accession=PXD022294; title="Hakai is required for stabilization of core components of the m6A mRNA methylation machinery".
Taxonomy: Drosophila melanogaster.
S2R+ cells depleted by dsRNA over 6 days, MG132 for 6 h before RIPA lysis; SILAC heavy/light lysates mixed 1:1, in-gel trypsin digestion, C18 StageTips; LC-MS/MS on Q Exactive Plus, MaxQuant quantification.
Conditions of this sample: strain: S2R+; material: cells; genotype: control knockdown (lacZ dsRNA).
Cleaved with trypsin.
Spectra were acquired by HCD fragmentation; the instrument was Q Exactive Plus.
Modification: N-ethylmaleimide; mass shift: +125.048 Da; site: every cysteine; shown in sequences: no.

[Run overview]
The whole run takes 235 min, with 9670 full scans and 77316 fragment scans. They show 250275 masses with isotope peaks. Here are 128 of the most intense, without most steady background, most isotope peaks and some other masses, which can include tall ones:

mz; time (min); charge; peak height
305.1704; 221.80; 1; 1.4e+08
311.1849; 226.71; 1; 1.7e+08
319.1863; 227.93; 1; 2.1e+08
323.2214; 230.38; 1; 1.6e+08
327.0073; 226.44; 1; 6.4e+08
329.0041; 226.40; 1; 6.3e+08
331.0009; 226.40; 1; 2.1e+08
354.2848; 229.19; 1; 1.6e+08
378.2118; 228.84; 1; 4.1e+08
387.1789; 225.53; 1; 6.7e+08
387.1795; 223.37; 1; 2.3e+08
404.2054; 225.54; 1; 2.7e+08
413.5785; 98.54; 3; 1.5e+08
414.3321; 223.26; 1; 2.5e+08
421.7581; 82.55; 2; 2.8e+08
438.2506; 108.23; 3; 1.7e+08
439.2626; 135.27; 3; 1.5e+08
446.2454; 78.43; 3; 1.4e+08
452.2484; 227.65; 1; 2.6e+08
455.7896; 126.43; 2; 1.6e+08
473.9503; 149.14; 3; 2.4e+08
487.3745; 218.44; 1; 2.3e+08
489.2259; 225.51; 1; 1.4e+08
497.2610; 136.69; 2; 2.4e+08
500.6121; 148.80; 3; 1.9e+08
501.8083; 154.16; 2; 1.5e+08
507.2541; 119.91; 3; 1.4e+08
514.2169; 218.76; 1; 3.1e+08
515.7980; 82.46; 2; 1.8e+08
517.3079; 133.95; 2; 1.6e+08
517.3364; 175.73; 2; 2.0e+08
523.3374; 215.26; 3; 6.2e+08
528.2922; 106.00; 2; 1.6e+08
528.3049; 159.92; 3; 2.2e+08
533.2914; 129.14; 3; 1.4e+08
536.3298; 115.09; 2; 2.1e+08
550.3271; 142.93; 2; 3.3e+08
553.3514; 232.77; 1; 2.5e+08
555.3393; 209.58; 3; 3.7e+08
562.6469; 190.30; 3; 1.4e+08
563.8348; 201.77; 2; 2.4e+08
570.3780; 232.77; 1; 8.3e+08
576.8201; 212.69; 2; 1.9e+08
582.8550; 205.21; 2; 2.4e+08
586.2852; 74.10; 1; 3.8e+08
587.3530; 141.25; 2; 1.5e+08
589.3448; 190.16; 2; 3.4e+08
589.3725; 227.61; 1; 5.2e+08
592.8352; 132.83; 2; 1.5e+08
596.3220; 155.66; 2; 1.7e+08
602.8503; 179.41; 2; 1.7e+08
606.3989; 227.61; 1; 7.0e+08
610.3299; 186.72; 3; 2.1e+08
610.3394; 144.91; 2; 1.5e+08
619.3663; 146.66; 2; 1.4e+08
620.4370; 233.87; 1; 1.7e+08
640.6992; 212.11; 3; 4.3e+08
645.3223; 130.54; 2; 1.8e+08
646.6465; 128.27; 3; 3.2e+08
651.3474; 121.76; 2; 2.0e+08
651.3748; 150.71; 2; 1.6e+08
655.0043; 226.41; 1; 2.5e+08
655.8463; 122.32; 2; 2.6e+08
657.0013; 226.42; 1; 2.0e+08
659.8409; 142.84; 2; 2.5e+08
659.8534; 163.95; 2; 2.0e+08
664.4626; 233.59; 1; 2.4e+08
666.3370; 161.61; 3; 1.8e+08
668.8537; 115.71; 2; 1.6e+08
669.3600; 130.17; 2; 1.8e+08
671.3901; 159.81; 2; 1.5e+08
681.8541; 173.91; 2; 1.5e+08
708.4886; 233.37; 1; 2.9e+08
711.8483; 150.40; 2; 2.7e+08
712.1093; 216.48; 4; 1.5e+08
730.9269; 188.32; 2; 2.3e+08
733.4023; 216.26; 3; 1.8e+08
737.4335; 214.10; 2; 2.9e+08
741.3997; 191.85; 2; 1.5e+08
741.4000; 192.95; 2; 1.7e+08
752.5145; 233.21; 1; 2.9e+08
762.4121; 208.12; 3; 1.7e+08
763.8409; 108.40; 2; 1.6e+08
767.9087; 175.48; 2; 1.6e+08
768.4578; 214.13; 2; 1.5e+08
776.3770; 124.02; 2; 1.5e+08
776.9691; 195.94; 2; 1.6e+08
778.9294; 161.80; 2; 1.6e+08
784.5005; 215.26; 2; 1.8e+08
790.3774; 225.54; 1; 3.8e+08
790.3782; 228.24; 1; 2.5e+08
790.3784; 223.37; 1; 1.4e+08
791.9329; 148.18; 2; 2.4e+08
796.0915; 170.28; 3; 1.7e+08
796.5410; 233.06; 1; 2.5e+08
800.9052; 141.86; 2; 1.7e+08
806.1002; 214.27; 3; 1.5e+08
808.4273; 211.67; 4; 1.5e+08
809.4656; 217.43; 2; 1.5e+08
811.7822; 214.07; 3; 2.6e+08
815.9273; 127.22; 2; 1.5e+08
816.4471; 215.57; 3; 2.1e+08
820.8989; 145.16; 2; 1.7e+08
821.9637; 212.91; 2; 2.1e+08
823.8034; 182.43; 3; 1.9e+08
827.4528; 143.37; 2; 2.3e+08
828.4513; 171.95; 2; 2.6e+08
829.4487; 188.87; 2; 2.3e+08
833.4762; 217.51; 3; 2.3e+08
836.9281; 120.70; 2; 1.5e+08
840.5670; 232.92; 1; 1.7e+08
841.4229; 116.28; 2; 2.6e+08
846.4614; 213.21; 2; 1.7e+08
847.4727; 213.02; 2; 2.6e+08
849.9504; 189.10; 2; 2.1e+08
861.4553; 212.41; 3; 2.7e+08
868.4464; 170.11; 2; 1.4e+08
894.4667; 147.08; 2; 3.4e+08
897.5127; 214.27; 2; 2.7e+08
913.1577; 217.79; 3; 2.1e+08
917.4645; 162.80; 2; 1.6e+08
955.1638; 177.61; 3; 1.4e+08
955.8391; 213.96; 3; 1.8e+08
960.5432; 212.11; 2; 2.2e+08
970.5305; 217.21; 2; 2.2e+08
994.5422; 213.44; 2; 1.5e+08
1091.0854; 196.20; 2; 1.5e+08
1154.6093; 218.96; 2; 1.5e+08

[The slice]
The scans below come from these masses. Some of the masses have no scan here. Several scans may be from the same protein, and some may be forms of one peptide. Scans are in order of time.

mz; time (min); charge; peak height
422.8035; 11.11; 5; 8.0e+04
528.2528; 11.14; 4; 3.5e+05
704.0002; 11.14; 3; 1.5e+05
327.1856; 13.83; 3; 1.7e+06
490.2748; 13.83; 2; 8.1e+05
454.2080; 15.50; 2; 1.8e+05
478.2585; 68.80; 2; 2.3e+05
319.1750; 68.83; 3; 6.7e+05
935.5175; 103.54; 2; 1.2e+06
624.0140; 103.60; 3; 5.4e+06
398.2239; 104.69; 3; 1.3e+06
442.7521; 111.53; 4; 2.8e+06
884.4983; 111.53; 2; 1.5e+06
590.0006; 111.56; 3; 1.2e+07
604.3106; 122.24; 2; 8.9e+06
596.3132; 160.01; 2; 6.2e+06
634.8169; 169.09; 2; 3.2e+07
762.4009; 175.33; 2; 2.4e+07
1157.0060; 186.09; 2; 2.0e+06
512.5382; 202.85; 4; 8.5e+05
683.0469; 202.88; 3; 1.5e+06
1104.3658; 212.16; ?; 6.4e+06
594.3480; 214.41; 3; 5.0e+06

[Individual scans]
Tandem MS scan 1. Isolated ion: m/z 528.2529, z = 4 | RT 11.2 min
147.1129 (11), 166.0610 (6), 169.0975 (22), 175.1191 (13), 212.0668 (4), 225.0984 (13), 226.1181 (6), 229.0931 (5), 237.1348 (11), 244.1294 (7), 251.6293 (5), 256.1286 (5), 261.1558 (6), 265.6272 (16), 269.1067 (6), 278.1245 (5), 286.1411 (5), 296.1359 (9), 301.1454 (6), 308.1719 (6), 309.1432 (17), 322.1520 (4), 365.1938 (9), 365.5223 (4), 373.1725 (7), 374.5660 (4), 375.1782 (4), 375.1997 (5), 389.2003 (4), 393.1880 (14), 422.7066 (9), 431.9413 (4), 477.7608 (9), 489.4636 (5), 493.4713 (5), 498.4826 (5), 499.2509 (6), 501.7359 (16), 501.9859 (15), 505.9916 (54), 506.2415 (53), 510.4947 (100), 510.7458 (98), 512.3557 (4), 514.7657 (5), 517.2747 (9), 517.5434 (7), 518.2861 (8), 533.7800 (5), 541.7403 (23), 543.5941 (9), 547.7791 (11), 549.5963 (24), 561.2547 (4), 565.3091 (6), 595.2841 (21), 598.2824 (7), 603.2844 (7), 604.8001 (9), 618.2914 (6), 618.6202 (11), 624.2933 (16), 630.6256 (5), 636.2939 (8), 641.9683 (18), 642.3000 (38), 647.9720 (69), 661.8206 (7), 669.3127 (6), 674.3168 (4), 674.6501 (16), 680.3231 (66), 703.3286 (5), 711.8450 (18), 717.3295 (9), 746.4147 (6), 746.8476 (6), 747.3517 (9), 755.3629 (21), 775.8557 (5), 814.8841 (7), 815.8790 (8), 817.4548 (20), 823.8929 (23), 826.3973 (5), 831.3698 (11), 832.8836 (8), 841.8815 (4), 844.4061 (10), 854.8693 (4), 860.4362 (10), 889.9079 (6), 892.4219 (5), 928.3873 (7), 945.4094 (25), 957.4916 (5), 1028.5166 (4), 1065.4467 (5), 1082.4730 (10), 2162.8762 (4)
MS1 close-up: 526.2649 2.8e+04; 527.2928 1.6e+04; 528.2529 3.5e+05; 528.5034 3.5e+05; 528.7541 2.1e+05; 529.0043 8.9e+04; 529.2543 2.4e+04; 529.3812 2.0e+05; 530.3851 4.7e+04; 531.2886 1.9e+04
Assignment: APASHHSGAVIHNNNNNNNK
Confidence in the match: good, 95%
From: Kinesin-like protein Klp10A (Klp10A, Q960Z0)
Ion assignments: y1 (147.11); b2 (169.10); y2-NH3 (244.13); PAS internal (256.13); y2 (261.16); ASH-H2O internal (278.12); ASH internal (296.14); b6^2 (301.15); IHN internal (365.19); b8^2 (373.17); y3 (375.20); b12^3 (389.20); PASH internal (393.19); y19^4 (510.49); y19^4+i (510.75); b11^2 (514.77); y9^2 (541.74); y15^3 (549.60); y16^3 (595.28); y10^2 (598.28); y5 (603.28); y17^3 (624.29); y18^3 (647.97); y19^3 (680.32); y13-NH3^2 (703.33); y13^2 (711.85); y6 (717.33); y14-NH3^2 (746.85); y14-NH3^2+i (747.35); y14^2 (755.36); y15-H2O^2 (814.88); y15^2 (823.89); y7 (831.37); y16^2 (892.42); y8-NH3 (928.39); y8 (945.41); y9-NH3 (1065.45); y9 (1082.47)

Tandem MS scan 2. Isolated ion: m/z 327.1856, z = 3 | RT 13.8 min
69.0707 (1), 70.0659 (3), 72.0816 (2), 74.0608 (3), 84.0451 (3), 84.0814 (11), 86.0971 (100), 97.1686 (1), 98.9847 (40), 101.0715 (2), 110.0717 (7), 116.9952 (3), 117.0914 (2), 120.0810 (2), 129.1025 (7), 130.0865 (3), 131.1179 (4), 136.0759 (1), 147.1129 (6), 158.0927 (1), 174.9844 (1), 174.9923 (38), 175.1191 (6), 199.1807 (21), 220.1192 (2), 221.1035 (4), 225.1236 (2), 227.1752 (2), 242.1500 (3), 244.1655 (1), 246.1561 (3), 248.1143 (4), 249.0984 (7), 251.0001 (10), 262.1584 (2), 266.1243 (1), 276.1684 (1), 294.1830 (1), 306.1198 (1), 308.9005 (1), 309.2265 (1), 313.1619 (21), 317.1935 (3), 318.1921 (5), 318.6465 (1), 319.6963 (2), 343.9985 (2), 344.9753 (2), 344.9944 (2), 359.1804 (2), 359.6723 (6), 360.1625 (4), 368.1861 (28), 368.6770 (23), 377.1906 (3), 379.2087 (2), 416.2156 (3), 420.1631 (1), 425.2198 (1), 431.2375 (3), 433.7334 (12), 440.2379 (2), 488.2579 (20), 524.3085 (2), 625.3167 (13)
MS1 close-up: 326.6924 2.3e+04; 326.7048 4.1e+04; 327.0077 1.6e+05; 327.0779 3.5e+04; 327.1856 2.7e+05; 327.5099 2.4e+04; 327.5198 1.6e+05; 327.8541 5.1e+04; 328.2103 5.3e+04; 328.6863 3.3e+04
Assignment: LIQHGNAAR
Confidence in the match: firm, 99%
From: Kinesin-like protein Klp10A (Klp10A, Q960Z0)
Ion assignments: imm(Q-NH3) (84.05); imm(L/I) (86.10); imm(Q) (101.07); imm(H) (110.07); y1-NH3 (158.09); y1 (175.12); a2 (199.18); b2 (227.18); IQ internal (242.15); y2 (246.16); QH internal (266.12); y6^2 (313.16); y3 (317.19); y7-NH3^2 (368.68); y7^2 (377.19); IQH internal (379.21); y8-NH3^2 (425.22); y4 (431.24); y8^2 (433.73); y5 (488.26); y6 (625.32)

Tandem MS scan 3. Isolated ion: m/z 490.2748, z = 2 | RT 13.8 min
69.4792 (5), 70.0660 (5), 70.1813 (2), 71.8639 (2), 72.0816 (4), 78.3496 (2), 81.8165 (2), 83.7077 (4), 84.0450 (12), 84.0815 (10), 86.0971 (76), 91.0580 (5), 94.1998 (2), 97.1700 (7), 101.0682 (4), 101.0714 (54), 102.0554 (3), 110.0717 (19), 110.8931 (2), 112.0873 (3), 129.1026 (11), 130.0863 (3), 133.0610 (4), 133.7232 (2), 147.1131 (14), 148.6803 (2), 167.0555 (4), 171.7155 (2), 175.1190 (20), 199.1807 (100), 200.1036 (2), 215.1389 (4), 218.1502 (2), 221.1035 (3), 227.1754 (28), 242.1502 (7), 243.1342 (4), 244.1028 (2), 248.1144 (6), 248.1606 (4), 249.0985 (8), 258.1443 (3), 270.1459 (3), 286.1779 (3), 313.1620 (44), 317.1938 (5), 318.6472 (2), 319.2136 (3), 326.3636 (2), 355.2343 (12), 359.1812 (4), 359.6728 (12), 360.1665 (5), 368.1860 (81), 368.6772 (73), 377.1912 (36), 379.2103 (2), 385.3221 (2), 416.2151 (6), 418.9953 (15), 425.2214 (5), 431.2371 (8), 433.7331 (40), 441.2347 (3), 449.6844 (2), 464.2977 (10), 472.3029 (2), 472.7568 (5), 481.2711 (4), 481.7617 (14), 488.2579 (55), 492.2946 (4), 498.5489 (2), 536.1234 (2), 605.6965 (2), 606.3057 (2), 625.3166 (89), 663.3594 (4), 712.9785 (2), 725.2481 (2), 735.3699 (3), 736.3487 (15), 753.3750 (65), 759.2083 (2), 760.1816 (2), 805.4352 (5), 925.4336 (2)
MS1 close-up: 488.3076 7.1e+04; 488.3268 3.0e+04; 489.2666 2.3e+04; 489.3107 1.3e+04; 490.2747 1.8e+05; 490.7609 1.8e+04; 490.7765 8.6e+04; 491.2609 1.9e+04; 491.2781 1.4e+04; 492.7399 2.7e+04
The same neutral mass as scan 2, in a different charge state and at about the same time. Shared peaks include that scan's y1, y3, y4, y5, y6, y6^2, y7^2 and y8^2.
Assignment: LIQHGNAAR
Confidence in the match: firm, 99%
From: Kinesin-like protein Klp10A (Klp10A, Q960Z0)
Ion assignments: imm(Q-NH3) (84.05); imm(L/I) (86.10); imm(Q) (101.07); imm(H) (110.07); imm(R-NH3) (112.09); y1 (175.12); a2 (199.18); b2 (227.18); IQ internal (242.15); y6^2 (313.16); y3 (317.19); b3 (355.23); y7-NH3^2 (368.68); y7^2 (377.19); IQH internal (379.21); y8-NH3^2 (425.22); y4 (431.24); y8^2 (433.73); a4 (464.30); precursor-H2O^2 (481.27); precursor-NH3^2 (481.76); y5 (488.26); b4 (492.29); y6 (625.32); b6 (663.36); y7-NH3 (736.35); y7 (753.38); b8 (805.44)

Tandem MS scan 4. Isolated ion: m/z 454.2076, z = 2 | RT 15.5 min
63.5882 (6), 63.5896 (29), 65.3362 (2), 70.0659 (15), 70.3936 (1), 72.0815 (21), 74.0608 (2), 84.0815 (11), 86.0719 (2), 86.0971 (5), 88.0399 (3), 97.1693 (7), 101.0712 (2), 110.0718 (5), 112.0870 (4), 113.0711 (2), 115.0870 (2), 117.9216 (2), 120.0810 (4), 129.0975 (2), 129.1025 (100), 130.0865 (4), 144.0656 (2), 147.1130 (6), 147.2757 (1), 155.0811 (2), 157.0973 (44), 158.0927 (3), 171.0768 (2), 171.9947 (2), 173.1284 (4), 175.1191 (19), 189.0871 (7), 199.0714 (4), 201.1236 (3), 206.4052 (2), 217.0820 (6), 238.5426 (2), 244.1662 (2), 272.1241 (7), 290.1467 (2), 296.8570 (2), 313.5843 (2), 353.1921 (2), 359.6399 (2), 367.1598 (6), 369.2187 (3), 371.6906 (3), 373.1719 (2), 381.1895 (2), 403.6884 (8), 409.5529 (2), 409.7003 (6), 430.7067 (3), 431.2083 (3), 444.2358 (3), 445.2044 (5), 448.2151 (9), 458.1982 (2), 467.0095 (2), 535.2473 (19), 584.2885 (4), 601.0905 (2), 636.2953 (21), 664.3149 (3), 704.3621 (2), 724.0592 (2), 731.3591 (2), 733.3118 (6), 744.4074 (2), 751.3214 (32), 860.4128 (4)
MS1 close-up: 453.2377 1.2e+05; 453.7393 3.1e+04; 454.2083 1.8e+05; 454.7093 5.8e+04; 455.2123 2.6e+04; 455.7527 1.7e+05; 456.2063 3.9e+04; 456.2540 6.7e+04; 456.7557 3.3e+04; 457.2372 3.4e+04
Assignment: GVDTSSADR
Confidence in the match: firm, 99%
From: Kinesin-like protein Klp10A (Klp10A, Q960Z0)
Ion assignments: imm(V) (72.08); imm(T) (74.06); imm(D) (88.04); imm(R-NH3) (112.09); a2 (129.10); b2 (157.10); y1-NH3 (158.09); TS-H2O internal (171.08); y1 (175.12); TS internal (189.09); DT-H2O internal (199.07); DT internal (217.08); b3 (272.12); y2 (290.15); y7-H2O^2 (367.16); b4 (373.17); precursor-H2O^2 (445.20); y4 (448.22); y5 (535.25); y6 (636.30); y7 (751.32)

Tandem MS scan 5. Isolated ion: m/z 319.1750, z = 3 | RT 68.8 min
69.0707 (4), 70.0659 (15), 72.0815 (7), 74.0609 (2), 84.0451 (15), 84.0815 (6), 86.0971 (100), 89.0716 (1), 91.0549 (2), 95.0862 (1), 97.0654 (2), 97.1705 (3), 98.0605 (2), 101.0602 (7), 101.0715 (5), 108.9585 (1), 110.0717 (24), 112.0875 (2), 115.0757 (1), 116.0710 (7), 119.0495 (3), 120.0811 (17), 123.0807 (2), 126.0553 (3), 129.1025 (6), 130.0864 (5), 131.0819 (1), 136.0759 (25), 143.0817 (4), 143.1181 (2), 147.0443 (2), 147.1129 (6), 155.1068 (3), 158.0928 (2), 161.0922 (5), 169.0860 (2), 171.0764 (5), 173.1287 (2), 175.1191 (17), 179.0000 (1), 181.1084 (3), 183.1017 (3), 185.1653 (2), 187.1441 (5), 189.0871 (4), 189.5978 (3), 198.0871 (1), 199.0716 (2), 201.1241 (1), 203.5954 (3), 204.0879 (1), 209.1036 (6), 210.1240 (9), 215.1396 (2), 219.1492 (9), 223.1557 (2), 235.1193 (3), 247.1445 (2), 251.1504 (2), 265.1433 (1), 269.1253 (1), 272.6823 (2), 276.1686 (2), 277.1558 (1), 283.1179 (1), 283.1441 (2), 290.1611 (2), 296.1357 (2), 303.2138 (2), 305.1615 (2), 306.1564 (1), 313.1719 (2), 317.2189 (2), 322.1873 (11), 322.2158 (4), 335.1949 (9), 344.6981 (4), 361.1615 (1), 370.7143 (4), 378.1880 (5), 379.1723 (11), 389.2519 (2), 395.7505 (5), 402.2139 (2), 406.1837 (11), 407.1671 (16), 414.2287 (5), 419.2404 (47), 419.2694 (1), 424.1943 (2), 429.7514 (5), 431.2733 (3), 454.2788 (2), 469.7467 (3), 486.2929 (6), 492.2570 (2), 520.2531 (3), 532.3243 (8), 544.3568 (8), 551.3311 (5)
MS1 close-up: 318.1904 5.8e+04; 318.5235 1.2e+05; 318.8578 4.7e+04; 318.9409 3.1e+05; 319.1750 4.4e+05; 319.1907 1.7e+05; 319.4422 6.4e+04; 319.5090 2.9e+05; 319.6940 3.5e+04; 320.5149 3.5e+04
Assignment: QSAHLPFR
Confidence in the match: firm, 99%
From: Kinesin-like protein Klp10A (Klp10A, Q960Z0)
Ion assignments: imm(P) (70.07); imm(Q-NH3) (84.05); imm(L/I) (86.10); a1 (101.07); imm(H) (110.07); imm(R-NH3) (112.09); imm(F) (120.08); y1-NH3 (158.09); y1 (175.12); AH-CO internal (181.11); b2-H2O (198.09); b2-NH3 (199.07); b4-H2O^2 (203.60); b4-NH3^2 (204.09); AH internal (209.10); y3^2 (210.12); HL-CO internal (223.16); HL internal (251.15); b3-H2O (269.13); SAH internal (296.14); y2-NH3 (305.16); precursor-H2O^3 (313.17); y2 (322.19); y5^2 (335.19); y6^2 (370.71); y3-NH3 (402.21); b4-H2O (406.18); b4-NH3 (407.17); y7^2 (414.23); y3 (419.24); b4 (424.19); b5-NH3 (520.25); y4 (532.32)

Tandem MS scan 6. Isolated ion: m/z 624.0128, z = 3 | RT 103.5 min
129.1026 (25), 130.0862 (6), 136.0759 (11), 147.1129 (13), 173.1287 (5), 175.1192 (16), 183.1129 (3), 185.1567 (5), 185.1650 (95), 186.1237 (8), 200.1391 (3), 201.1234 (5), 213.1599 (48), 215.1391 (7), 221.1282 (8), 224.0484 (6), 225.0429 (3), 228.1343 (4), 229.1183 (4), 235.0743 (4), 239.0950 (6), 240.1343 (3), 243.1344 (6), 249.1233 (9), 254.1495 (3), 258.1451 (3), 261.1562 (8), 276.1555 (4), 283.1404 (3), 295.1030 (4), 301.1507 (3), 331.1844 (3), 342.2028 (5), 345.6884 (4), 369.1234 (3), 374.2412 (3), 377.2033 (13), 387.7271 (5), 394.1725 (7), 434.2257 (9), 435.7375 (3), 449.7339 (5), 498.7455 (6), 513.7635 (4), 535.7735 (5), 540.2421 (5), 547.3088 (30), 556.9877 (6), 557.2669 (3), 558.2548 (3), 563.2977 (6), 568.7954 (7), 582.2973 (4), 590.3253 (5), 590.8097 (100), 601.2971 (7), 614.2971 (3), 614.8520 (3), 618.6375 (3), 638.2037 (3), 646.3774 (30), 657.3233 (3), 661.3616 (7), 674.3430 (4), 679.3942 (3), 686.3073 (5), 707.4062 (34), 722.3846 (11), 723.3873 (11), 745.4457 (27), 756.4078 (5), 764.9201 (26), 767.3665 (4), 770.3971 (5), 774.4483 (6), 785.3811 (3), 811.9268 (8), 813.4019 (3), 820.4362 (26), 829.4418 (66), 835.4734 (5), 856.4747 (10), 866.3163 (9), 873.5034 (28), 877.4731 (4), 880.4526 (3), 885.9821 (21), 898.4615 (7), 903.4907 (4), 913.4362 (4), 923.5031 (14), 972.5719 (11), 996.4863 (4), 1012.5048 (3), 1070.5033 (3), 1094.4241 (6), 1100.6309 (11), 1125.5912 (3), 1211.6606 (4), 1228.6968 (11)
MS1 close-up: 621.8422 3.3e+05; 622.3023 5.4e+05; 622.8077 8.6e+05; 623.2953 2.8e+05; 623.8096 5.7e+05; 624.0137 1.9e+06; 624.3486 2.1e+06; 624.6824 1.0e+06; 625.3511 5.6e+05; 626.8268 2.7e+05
Assignment: VLEDGKQQVQVVGLTEK
Confidence in the match: firm, 99%
From: Kinesin-like protein Klp10A (Klp10A, Q960Z0)
Ion assignments: y1-H2O (129.10); y1-NH3 (130.09); y1 (147.11); a2 (185.17); GK internal (186.12); QV-CO internal (200.14); b2 (213.16); LT internal (215.14); QV internal (228.13); LE internal (243.13); y2-H2O (258.15); y2 (276.16); DGK internal (301.15); b3 (342.20); y3 (377.20); b8^2 (449.73); y5 (547.31); b10^2 (563.30); y11^2 (614.85); y6 (646.38); y13^2 (707.41); y7 (745.45); y14-NH3^2 (756.41); y14^2 (764.92); b7 (770.40); y15-H2O^2 (820.44); y15^2 (829.44); y8-NH3 (856.47); y8 (873.50); y16-NH3^2 (877.47); b8-H2O (880.45); y16^2 (885.98); b8 (898.46); y9 (972.57); y10 (1100.63); b10 (1125.59); y11-NH3 (1211.66); y11 (1228.70)

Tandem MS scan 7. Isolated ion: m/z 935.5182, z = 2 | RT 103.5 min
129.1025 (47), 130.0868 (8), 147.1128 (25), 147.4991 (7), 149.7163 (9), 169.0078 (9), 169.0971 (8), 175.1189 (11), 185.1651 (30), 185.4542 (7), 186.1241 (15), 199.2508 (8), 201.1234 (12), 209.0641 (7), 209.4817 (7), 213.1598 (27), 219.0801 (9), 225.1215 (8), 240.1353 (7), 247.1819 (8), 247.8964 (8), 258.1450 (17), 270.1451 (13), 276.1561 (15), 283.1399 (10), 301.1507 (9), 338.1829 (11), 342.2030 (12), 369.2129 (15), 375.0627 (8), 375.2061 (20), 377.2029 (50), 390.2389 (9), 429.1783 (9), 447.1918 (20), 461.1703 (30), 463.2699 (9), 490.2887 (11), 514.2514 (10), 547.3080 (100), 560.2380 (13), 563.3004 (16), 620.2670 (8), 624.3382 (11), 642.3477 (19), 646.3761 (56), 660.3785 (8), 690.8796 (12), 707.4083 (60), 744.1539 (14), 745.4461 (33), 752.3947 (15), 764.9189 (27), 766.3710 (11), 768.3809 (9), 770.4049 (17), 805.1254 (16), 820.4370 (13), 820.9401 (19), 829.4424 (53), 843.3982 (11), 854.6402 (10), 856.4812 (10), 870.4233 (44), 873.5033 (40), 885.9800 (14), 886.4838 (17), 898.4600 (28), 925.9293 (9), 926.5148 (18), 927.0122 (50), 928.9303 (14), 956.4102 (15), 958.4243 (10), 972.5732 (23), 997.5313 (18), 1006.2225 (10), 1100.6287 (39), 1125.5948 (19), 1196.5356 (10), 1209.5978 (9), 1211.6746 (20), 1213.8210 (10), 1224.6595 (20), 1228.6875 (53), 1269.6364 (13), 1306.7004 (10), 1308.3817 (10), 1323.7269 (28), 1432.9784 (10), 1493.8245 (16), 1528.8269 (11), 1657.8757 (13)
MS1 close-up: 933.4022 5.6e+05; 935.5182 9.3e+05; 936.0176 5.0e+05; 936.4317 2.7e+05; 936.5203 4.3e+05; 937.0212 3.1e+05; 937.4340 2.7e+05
Same neutral mass as scan 6, at another charge and at about the same time. The peaks in common include that scan's y8, y9, y10, y11, y13^2, y14^2, y15^2 and y16^2.
Assignment: VLEDGKQQVQVVGLTEK
Confidence in the match: firm, 99%
From: Kinesin-like protein Klp10A (Klp10A, Q960Z0)
Ion assignments: y1-H2O (129.10); y1-NH3 (130.09); y1 (147.11); a2 (185.17); GK internal (186.12); b2 (213.16); y2-H2O (258.15); y2 (276.16); DGK internal (301.15); b3 (342.20); y3 (377.20); y4 (490.29); b5 (514.25); y5 (547.31); b10^2 (563.30); b6-H2O (624.34); b6 (642.35); y6 (646.38); b13^2 (690.88); y13^2 (707.41); y7 (745.45); b7-H2O (752.39); y14^2 (764.92); b7 (770.40); y15-H2O^2 (820.44); y15-H2O^2+i (820.94); y15^2 (829.44); y8-NH3 (856.48); y8 (873.50); y16^2 (885.98); y16^2+i (886.48); b8 (898.46); precursor-H2O^2 (926.51); precursor-NH3^2 (927.01); y9 (972.57); b9 (997.53); y10 (1100.63); b10 (1125.59); y11-NH3 (1211.67); b11 (1224.66); y11 (1228.69); b12-NH3 (1306.70); b12 (1323.73); b14 (1493.82); y14 (1528.83); y15 (1657.88)

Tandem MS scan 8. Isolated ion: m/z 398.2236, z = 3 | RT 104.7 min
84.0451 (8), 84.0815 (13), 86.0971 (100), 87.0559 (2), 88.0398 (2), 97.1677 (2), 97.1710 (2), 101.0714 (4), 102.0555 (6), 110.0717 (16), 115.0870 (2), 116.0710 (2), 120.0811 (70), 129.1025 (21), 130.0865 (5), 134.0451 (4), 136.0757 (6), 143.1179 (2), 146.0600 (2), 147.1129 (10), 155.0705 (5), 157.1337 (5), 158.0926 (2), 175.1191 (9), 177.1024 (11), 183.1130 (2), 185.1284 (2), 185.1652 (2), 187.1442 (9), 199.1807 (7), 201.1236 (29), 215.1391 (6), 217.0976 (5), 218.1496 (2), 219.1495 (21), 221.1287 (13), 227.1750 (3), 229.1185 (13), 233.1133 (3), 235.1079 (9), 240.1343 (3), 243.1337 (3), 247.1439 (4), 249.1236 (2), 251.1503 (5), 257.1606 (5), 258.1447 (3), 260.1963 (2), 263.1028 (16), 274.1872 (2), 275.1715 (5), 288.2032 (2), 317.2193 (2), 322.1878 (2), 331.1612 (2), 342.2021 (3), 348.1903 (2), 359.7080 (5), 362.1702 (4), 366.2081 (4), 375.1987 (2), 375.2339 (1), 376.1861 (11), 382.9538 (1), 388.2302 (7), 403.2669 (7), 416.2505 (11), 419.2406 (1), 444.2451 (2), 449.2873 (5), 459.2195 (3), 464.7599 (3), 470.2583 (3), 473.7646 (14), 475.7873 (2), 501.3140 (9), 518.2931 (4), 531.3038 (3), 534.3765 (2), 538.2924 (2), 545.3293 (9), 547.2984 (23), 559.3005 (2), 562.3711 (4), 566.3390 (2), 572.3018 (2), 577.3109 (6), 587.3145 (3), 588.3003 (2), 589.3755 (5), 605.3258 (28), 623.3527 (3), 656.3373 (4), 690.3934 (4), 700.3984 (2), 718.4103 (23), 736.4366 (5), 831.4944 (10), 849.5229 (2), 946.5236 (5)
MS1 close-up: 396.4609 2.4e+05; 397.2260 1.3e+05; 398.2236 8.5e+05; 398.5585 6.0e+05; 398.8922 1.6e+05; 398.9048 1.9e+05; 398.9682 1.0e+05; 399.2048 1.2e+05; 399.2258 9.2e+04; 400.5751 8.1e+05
Assignment: VFDLLSDKQK
Confidence in the match: firm, 99%
From: Kinesin-like protein Klp10A (Klp10A, Q960Z0)
Ion assignments: imm(Q-NH3) (84.05); imm(K-NH3) (84.08); imm(L/I) (86.10); imm(D) (88.04); imm(Q) (101.07); imm(F) (120.08); y1-H2O (129.10); y1-NH3 (130.09); y1 (147.11); LS-H2O internal (183.11); LL-CO internal (199.18); LS internal (201.12); a2 (219.15); LL internal (227.18); DL internal (229.12); FD-CO internal (235.11); b2 (247.14); y2-H2O (257.16); y2-NH3 (258.14); FD internal (263.10); y2 (275.17); SDK internal (331.16); DLL internal (342.20); y6^2 (359.71); b3 (362.17); FDL internal (376.19); y3 (403.27); y7^2 (416.25); LSDK internal (444.25); SDKQ internal (459.22); y8-H2O^2 (464.76); y8^2 (473.76); y4 (518.29); y9-H2O^2 (538.29); y9^2 (547.30); y5-H2O (587.31); y5-NH3 (588.30); y5 (605.33); y6-H2O (700.40); y6 (718.41); y7 (831.49); y8 (946.52)
Likely also present: RVYASILNVR, 3+, precursor 397.57. Ions: y1 (175.12); y2 (274.19); y3 (388.23); b3 (419.24); y4 (501.31); b5 (577.31); b6 (690.39)

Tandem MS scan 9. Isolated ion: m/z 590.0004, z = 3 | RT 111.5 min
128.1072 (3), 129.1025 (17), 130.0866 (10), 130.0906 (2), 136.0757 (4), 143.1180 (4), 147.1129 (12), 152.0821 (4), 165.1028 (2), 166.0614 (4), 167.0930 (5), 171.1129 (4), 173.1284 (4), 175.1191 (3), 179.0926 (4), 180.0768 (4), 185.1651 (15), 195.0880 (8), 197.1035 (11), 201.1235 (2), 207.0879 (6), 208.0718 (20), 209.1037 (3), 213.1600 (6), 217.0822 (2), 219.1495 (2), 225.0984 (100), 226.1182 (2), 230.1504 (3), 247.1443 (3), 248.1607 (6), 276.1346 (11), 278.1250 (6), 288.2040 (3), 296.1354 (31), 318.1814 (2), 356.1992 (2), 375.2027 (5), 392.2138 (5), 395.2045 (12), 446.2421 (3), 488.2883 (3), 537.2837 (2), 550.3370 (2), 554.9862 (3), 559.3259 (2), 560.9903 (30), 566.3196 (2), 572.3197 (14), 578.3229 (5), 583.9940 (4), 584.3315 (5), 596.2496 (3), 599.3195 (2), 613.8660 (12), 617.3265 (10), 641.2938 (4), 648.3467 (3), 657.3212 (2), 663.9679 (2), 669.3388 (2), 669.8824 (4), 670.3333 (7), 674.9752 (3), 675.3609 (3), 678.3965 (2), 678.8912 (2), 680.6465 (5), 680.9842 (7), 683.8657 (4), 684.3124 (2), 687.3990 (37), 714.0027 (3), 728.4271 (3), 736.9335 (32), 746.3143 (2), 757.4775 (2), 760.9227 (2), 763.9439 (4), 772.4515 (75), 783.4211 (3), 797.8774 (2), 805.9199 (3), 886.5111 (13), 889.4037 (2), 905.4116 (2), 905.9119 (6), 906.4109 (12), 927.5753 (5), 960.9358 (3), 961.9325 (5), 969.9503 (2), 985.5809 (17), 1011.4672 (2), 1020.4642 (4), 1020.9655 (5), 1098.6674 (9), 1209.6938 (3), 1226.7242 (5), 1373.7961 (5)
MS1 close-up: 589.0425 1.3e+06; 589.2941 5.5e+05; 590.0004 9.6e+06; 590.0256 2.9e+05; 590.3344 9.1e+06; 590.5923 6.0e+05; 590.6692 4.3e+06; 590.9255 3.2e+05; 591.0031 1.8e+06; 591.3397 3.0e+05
Assignment: SHAVFQIVLRPQGSTK
Confidence in the match: firm, 99%
From: Kinesin-like protein Klp10A (Klp10A, Q960Z0)
Ion assignments: y1-H2O (129.10); y1-NH3 (130.09); AV-CO internal (143.12); y1 (147.11); AV internal (171.11); IV-CO internal (185.17); a2 (197.10); b2-H2O (207.09); HA internal (209.10); IV internal (213.16); VF-CO internal (219.15); b2 (225.10); PQ internal (226.12); y2-H2O (230.15); VF internal (247.14); y2 (248.16); FQ internal (276.13); b3-H2O (278.13); b3 (296.14); AVF internal (318.18); VFQ internal (375.20); y4 (392.21); b4 (395.20); AVFQ internal (446.24); VFQI internal (488.29); y15^3 (560.99); precursor-H2O^3 (583.99); precursor-NH3^3 (584.33); y6-H2O (599.32); y11^2 (613.87); y6 (617.33); b6 (670.33); y12-H2O^2 (678.40); y12-NH3^2 (678.89); y12^2 (687.40); y13-NH3^2 (728.43); y13^2 (736.93); b14^2 (760.92); y14-NH3^2 (763.94); y14^2 (772.45); b7 (783.42); y8 (886.51); y9 (985.58); y10 (1098.67); y11-NH3 (1209.69); y11 (1226.72); y12 (1373.80)

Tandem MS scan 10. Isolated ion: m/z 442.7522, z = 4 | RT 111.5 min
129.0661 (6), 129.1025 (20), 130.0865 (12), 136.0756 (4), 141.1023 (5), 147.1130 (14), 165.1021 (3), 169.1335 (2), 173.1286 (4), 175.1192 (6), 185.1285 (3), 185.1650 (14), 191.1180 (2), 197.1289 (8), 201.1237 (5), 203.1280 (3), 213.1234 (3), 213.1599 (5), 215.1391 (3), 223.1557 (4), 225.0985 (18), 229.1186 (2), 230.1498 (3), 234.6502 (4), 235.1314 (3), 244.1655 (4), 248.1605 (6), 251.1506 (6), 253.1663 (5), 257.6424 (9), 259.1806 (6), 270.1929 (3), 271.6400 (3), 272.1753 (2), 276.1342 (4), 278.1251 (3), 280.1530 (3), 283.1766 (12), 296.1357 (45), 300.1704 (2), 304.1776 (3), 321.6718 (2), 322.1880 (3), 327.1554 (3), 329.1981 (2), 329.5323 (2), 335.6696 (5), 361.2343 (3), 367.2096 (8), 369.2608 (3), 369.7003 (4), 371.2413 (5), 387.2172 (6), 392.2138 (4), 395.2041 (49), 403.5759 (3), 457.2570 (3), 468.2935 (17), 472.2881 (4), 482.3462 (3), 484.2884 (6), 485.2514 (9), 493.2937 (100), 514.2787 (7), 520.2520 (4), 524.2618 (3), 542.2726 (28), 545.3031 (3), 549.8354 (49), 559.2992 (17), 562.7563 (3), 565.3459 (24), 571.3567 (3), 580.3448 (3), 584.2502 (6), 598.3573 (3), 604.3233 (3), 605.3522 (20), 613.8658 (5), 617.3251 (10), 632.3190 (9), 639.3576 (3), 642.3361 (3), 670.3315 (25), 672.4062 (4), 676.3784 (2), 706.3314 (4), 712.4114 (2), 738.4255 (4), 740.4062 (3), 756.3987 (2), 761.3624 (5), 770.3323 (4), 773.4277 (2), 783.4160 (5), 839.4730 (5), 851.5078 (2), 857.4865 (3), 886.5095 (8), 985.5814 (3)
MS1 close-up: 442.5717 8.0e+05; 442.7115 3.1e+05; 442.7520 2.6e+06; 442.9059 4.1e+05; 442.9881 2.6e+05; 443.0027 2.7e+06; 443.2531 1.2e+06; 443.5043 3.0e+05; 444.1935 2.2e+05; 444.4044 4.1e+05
Same neutral mass as scan 9, at another charge and at about the same time. The peaks in common include scan 9's b7, y1, y2, y4, y6, y8, y9 and y11^2.
Assignment: SHAVFQIVLRPQGSTK
Confidence in the match: firm, 99%
From: Kinesin-like protein Klp10A (Klp10A, Q960Z0)
Ion assignments: y1-H2O (129.10); y1-NH3 (130.09); y1 (147.11); IV-CO internal (185.17); IV internal (213.16); b2 (225.10); y2-H2O (230.15); y2 (248.16); LR internal (270.19); b5^2 (271.64); FQ internal (276.13); b3-H2O (278.13); b3 (296.14); b6-NH3^2 (327.16); y9^3 (329.20); y9^3+i (329.53); b6^2 (335.67); a4 (367.21); VLR internal (369.26); y7^2 (387.22); y4 (392.21); b4 (395.20); IVLR internal (482.35); y9-H2O^2 (484.29); y9^2 (493.29); a5 (514.28); b5-H2O (524.26); b5 (542.27); y10^2 (549.84); y11-NH3^2 (605.35); y11^2 (613.87); y6 (617.33); a6 (642.34); b6 (670.33); y7-NH3 (756.40); y7 (773.43); b7 (783.42); y8 (886.51); y9 (985.58)

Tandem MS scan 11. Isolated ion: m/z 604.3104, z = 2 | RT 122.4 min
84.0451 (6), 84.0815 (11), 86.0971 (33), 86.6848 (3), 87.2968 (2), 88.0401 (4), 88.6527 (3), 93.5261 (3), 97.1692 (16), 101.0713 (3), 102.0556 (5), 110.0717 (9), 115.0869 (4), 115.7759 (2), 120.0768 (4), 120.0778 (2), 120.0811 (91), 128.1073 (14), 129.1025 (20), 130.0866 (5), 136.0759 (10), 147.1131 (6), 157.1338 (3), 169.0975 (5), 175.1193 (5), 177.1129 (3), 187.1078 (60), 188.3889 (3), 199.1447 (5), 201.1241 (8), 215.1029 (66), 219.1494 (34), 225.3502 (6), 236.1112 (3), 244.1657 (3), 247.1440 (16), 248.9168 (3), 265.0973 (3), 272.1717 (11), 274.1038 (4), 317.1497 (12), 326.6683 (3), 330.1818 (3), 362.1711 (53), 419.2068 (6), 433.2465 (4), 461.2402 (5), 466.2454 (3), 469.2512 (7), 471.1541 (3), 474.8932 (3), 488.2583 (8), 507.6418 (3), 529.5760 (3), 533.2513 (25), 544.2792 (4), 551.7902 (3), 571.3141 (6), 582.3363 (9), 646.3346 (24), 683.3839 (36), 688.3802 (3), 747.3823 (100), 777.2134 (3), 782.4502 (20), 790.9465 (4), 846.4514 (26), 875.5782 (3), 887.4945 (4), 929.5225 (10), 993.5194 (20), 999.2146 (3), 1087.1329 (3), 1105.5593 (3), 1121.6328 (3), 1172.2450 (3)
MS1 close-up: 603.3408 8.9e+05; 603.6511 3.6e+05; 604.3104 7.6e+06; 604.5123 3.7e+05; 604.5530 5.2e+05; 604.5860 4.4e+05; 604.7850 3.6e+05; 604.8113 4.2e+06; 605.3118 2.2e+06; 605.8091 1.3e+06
Assignment: DVFVTLNM[+15.9949]PR
Confidence in the match: firm, 99%
From: Kinesin-like protein Klp10A (Klp10A, Q960Z0)
Ion assignments: imm(L/I) (86.10); a1 (88.04); imm(F) (120.08); y1 (175.12); a2 (187.11); VT internal (201.12); b2 (215.10); VF-CO internal (219.15); VF internal (247.14); y2 (272.17); b3 (362.17); y3 (419.21); a4 (433.25); b4 (461.24); y4-CH4SO (469.25); y8-H2O^2 (488.26); y4 (533.25); b5-H2O (544.28); y5-CH4SO (582.34); y5 (646.33); y6-CH4SO (683.38); y6 (747.38); y7-CH4SO (782.45); y7 (846.45); y8-CH4SO (929.52); y8 (993.52)

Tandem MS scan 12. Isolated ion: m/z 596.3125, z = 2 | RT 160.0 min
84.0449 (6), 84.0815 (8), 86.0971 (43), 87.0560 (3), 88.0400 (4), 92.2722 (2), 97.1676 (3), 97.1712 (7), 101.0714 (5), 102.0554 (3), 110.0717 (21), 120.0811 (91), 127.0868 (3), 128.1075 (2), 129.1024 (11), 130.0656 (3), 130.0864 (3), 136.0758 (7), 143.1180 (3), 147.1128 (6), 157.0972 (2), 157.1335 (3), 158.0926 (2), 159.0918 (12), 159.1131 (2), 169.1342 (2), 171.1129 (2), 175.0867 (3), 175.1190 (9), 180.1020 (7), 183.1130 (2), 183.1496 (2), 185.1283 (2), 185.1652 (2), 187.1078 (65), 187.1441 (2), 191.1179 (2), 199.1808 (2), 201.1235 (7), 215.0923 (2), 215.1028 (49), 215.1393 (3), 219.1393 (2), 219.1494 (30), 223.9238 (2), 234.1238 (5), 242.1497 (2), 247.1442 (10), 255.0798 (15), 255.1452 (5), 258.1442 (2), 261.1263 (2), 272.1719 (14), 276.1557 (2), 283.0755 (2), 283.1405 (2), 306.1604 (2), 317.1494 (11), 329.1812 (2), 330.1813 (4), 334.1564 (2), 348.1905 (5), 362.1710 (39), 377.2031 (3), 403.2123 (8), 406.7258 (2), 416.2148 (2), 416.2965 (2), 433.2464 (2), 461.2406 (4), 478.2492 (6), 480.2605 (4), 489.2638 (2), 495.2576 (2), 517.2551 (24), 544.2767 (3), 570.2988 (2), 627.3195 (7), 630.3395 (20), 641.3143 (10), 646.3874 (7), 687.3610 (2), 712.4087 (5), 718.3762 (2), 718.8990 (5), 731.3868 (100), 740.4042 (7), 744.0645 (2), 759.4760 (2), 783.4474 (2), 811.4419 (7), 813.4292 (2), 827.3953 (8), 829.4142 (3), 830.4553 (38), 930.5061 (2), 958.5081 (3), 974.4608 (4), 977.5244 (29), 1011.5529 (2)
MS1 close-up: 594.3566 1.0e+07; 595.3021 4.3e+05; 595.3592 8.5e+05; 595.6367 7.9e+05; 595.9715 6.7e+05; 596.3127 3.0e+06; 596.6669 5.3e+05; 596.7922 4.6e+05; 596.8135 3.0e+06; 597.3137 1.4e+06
Compared with scan 11, the neutral mass is about 16.00 Da lighter. Recurring here: that scan's b2, b3, b4, y1 and y2. Shifted by that mass: that scan's y3 to 403.21, y4 to 517.26, y5 to 630.34, y6 to 731.39, y7 to 830.46.
Assignment: DVFVTLNMPR
Confidence in the match: firm, 99%
From: Kinesin-like protein Klp10A (Klp10A, Q960Z0)
Ion assignments: imm(L/I) (86.10); imm(N) (87.06); a1 (88.04); imm(F) (120.08); y1-NH3 (158.09); y1 (175.12); VT-H2O internal (183.11); a2 (187.11); TL-CO internal (187.14); VT internal (201.12); b2 (215.10); TL internal (215.14); VF-CO internal (219.15); VF internal (247.14); y2-NH3 (255.15); y2 (272.17); TLN internal (329.18); FVT-H2O internal (330.18); FVT internal (348.19); b3 (362.17); y3 (403.21); y7-H2O^2 (406.73); a4 (433.25); b4 (461.24); y8-H2O^2 (480.26); y8^2 (489.26); y4 (517.26); b5-H2O (544.28); y5 (630.34); y6 (731.39); y7-NH3 (813.43); y7 (830.46); y8 (977.52)

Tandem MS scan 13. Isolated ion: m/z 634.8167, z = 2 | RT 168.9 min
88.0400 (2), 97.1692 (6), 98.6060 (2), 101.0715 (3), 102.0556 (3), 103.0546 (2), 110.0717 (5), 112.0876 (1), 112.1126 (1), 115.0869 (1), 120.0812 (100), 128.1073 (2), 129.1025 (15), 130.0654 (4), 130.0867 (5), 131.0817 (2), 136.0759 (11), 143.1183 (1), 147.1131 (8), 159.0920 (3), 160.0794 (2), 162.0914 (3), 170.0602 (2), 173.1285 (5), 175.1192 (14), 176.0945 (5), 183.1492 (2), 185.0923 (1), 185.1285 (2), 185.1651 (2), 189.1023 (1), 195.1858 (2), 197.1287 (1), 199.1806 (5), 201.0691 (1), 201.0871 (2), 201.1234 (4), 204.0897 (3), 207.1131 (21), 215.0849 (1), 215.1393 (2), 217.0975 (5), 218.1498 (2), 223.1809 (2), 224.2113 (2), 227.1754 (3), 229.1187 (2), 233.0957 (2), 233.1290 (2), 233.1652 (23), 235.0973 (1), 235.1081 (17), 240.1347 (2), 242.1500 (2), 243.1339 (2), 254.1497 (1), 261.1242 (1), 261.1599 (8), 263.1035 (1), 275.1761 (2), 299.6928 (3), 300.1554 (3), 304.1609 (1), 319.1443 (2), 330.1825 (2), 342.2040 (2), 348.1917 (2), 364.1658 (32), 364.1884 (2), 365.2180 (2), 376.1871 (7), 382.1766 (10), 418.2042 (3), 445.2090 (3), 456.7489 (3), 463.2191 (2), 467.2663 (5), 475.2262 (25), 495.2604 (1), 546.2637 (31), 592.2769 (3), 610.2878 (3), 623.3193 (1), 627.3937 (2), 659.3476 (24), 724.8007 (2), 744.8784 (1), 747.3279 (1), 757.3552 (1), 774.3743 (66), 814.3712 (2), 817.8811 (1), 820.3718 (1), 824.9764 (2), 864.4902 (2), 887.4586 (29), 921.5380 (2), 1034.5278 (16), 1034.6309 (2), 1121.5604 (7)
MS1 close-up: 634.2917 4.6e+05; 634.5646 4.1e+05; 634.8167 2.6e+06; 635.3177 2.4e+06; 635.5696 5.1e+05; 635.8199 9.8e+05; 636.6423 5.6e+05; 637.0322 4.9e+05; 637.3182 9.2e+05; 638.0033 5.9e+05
Assignment: FSFIDLAGNER
Confidence in the match: firm, 99%
From: Kinesin-like protein Klp10A (Klp10A, Q960Z0)
Ion assignments: imm(D) (88.04); imm(E) (102.06); imm(R-NH3) (112.09); imm(F) (120.08); y1 (175.12); LA internal (185.13); ID-CO internal (201.12); a2 (207.11); b2-H2O (217.10); ID internal (229.12); FI-CO internal (233.17); b2 (235.11); LAG internal (242.15); FI internal (261.16); DLA internal (300.16); y2 (304.16); SFI-H2O internal (330.18); IDL internal (342.20); SFI internal (348.19); b3-H2O (364.17); FID internal (376.19); b3 (382.18); y3 (418.20); SFID internal (463.22); a4 (467.27); y4 (475.23); b4 (495.26); y5 (546.26); b5-H2O (592.28); b5 (610.29); y6 (659.35); y7-NH3 (757.36); y7 (774.37); y8 (887.46); y9 (1034.53); y10 (1121.56)

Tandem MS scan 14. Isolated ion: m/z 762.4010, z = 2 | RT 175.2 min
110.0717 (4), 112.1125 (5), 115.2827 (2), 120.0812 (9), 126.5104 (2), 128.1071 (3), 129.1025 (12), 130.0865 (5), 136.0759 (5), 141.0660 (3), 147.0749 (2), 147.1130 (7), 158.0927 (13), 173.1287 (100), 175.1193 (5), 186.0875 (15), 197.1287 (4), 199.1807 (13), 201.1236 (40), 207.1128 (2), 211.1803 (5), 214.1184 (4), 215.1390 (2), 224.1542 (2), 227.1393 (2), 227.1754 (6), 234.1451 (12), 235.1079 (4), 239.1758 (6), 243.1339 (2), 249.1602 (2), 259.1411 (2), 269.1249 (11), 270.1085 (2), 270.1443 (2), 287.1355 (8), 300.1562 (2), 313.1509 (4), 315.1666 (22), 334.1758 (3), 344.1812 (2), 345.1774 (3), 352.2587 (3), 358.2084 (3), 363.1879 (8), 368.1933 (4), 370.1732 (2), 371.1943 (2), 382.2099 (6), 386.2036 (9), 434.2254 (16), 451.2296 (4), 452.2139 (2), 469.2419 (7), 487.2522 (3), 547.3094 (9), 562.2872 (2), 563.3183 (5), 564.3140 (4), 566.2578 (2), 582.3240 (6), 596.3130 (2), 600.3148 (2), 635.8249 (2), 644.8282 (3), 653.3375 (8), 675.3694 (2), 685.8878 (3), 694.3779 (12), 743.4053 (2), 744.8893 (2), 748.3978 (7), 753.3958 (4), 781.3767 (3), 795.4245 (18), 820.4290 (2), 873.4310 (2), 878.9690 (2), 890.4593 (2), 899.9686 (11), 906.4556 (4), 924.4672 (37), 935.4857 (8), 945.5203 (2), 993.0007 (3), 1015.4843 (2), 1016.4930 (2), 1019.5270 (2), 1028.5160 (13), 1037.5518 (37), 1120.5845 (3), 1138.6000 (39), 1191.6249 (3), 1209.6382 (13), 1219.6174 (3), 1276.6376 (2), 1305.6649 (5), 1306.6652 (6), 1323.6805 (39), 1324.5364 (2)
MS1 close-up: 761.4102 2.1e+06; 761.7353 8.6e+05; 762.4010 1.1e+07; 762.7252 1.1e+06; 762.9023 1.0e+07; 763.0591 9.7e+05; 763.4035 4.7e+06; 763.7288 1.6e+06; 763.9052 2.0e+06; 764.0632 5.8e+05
Assignment: TVNATLETFLAESK
Confidence in the match: firm, 99%
From: Kinesin-like protein Klp10A (Klp10A, Q960Z0)
Ion assignments: imm(F) (120.08); y1-H2O (129.10); y1-NH3 (130.09); y1 (147.11); NA-CO internal (158.09); a2 (173.13); NA internal (186.09); TL-H2O internal (197.13); b2 (201.12); VN internal (214.12); TL internal (215.14); y2 (234.15); LE internal (243.13); NAT-H2O internal (269.12); NAT internal (287.14); b3 (315.17); TLE internal (344.18); y3-H2O (345.18); a4 (358.21); y3 (363.19); b4-H2O (368.19); b4 (386.20); y4 (434.23); b5-H2O (469.24); b5 (487.25); y5 (547.31); b6-H2O (582.32); y11-H2O^2 (596.31); y12-H2O^2 (653.34); y6 (694.38); precursor-H2O^2 (753.40); y7 (795.42); y8-H2O (906.46); y8 (924.47); y9 (1037.55); y10-H2O (1120.58); y10 (1138.60); y11-H2O (1191.62); y11 (1209.64); y12-H2O (1305.66); y12-NH3 (1306.67); y12 (1323.68)

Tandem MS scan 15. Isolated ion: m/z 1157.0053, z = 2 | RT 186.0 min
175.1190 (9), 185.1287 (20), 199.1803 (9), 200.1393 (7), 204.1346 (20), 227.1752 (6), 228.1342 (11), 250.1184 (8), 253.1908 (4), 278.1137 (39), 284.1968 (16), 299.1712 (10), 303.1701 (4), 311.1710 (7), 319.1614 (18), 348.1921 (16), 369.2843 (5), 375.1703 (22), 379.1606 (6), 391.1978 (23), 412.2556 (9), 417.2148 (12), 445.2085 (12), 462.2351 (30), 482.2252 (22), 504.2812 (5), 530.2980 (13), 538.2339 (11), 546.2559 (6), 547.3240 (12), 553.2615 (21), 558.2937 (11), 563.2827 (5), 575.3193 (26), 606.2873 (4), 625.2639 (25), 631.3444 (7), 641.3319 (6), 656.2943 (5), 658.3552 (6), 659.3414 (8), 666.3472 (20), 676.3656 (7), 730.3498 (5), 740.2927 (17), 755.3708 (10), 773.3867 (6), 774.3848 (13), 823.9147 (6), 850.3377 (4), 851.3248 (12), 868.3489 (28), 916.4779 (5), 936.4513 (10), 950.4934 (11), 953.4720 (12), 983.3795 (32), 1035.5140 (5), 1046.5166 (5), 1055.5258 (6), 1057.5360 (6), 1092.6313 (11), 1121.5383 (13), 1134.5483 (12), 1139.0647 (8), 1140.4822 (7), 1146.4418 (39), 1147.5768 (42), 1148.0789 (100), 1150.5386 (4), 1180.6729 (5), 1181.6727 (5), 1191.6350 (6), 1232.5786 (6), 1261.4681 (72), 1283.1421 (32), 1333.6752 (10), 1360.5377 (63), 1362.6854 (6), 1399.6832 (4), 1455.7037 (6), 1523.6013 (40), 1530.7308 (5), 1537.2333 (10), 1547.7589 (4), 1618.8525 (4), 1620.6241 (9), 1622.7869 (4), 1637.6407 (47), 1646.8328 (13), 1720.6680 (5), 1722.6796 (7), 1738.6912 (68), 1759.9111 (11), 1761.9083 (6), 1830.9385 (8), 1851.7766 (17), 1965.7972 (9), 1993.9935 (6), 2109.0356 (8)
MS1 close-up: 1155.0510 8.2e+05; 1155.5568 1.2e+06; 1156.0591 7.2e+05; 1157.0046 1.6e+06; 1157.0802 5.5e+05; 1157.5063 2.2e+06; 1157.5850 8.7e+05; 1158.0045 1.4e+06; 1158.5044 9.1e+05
Assignment: ALYNLTNYVDYDQDSYCK
Confidence in the match: firm, 99%
From: Kinesin-like protein Klp10A (Klp10A, Q960Z0)
Ion assignments: b2 (185.13); NL-CO internal (200.14); NL internal (228.13); YN-CO internal (250.12); YN internal (278.11); b3 (348.19); y2 (375.17); TNY internal (379.16); LYN internal (391.20); b4-NH3 (445.21); b4 (462.24); LYNL internal (504.28); y3 (538.23); a5 (547.32); b5-NH3 (558.29); b5 (575.32); y4 (625.26); b6-H2O (658.36); b6-NH3 (659.34); b6 (676.37); y5 (740.29); b7-NH3 (773.39); y6-H2O (850.34); y6-NH3 (851.32); y6 (868.35); b8-NH3 (936.45); b8 (953.47); y7 (983.38); b9-NH3 (1035.51); y8 (1146.44); b10-NH3 (1150.54); y9 (1261.47); y10 (1360.54); y11 (1523.60); y12-NH3 (1620.62); y12 (1637.64); y13-H2O (1720.67); y13 (1738.69); y14 (1851.78)
Likely also present: QAFEQFRVDQLGGAVLAYDGK, 2+, precursor 1156.58. Ions: y2 (204.13); y3 (319.16); y4 (482.23); y5 (553.26); y6 (666.35); y10 (950.49); b9 (1121.54); y12 (1191.64); b11 (1362.69); b14 (1547.76); b15 (1646.83); b16 (1759.91); b19 (2109.04)

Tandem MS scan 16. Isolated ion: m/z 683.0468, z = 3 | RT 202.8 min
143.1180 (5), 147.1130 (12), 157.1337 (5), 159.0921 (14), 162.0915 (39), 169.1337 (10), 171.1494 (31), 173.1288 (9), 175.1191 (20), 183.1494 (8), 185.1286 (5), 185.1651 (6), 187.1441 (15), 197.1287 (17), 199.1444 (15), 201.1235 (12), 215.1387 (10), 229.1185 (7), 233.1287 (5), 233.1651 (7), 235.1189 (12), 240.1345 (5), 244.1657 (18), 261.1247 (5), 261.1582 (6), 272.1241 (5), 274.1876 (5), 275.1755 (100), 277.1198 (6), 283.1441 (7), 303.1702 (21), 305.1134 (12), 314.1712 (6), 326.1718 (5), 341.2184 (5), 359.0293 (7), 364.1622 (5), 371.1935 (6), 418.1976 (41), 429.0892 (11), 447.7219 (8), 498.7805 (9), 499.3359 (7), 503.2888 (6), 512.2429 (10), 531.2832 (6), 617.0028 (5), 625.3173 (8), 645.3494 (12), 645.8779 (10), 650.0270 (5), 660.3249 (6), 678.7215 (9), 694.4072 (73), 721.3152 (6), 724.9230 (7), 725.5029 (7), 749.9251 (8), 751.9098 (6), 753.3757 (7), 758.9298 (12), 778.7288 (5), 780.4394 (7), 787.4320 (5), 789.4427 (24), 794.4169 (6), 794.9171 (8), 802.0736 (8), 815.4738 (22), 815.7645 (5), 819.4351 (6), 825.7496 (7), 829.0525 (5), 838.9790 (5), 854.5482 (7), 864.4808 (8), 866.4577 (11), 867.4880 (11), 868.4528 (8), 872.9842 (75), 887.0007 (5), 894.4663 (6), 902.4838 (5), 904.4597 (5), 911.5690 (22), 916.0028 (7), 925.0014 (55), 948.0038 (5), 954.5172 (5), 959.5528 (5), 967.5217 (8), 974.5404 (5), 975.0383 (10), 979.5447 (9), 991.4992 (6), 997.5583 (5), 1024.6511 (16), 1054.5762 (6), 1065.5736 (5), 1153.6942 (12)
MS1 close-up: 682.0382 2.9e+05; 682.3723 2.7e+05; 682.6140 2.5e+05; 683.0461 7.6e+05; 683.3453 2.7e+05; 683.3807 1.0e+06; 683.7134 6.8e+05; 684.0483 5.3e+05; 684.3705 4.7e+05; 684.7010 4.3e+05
Compared with scan 3, the neutral mass is about 1067.58 Da heavier. The peaks in common include that scan's y1, y6 and y7.
Assignment: VVDGVEEVLKLIQHGNAAR
Confidence in the match: firm, 99%
From: Kinesin-like protein Klp10A (Klp10A, Q960Z0)
Ion assignments: a2 (171.15); y1 (175.12); b2 (199.14); b3 (314.17); b4 (371.19); y17^3 (617.00); y6 (625.32); y18^3 (650.03); y13^2 (724.92); y7 (753.38); b14^2 (780.44); y14^2 (789.44); y15^2 (838.98); y8 (866.46); y16^2 (867.49); y17-H2O^2 (916.00); y17^2 (925.00); y18^2 (974.54); y18^2+i (975.04); y9 (979.54)

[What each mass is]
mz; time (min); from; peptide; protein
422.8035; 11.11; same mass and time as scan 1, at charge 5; APASHHSGAVIHNNNNNNNK; Klp10A
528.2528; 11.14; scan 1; APASHHSGAVIHNNNNNNNK; Klp10A
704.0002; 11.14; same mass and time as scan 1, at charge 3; APASHHSGAVIHNNNNNNNK; Klp10A
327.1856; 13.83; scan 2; LIQHGNAAR; Klp10A
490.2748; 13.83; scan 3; LIQHGNAAR; Klp10A
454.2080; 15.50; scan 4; GVDTSSADR; Klp10A
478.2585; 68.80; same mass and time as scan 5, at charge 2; QSAHLPFR; Klp10A
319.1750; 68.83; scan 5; QSAHLPFR; Klp10A
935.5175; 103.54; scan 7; VLEDGKQQVQVVGLTEK; Klp10A
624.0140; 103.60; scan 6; VLEDGKQQVQVVGLTEK; Klp10A
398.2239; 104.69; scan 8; VFDLLSDKQK; Klp10A
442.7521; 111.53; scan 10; SHAVFQIVLRPQGSTK; Klp10A
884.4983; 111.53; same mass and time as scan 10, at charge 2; SHAVFQIVLRPQGSTK; Klp10A
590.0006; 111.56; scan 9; SHAVFQIVLRPQGSTK; Klp10A
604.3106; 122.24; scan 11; DVFVTLNM[+15.9949]PR; Klp10A
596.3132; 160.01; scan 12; DVFVTLNMPR; Klp10A
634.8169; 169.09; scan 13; FSFIDLAGNER; Klp10A
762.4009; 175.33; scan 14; TVNATLETFLAESK; Klp10A
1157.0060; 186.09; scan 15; ALYNLTNYVDYDQDSYCK; Klp10A
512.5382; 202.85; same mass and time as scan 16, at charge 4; VVDGVEEVLKLIQHGNAAR; Klp10A
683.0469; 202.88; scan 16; VVDGVEEVLKLIQHGNAAR; Klp10A
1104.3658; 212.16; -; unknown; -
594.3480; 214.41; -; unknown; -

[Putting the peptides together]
- Scans 1, 2, 3, 4, 5, 6, 7, 8, 9, 10, 11, 12, 13, 14, 15 and 16: 12 peptides of Kinesin-like protein Klp10A (Klp10A, Q960Z0). These scans cover residues 400-409, 429-438, 441-476, 490-505, 510-529, 555-562, 664-683 and 730-761 of its 805 residues.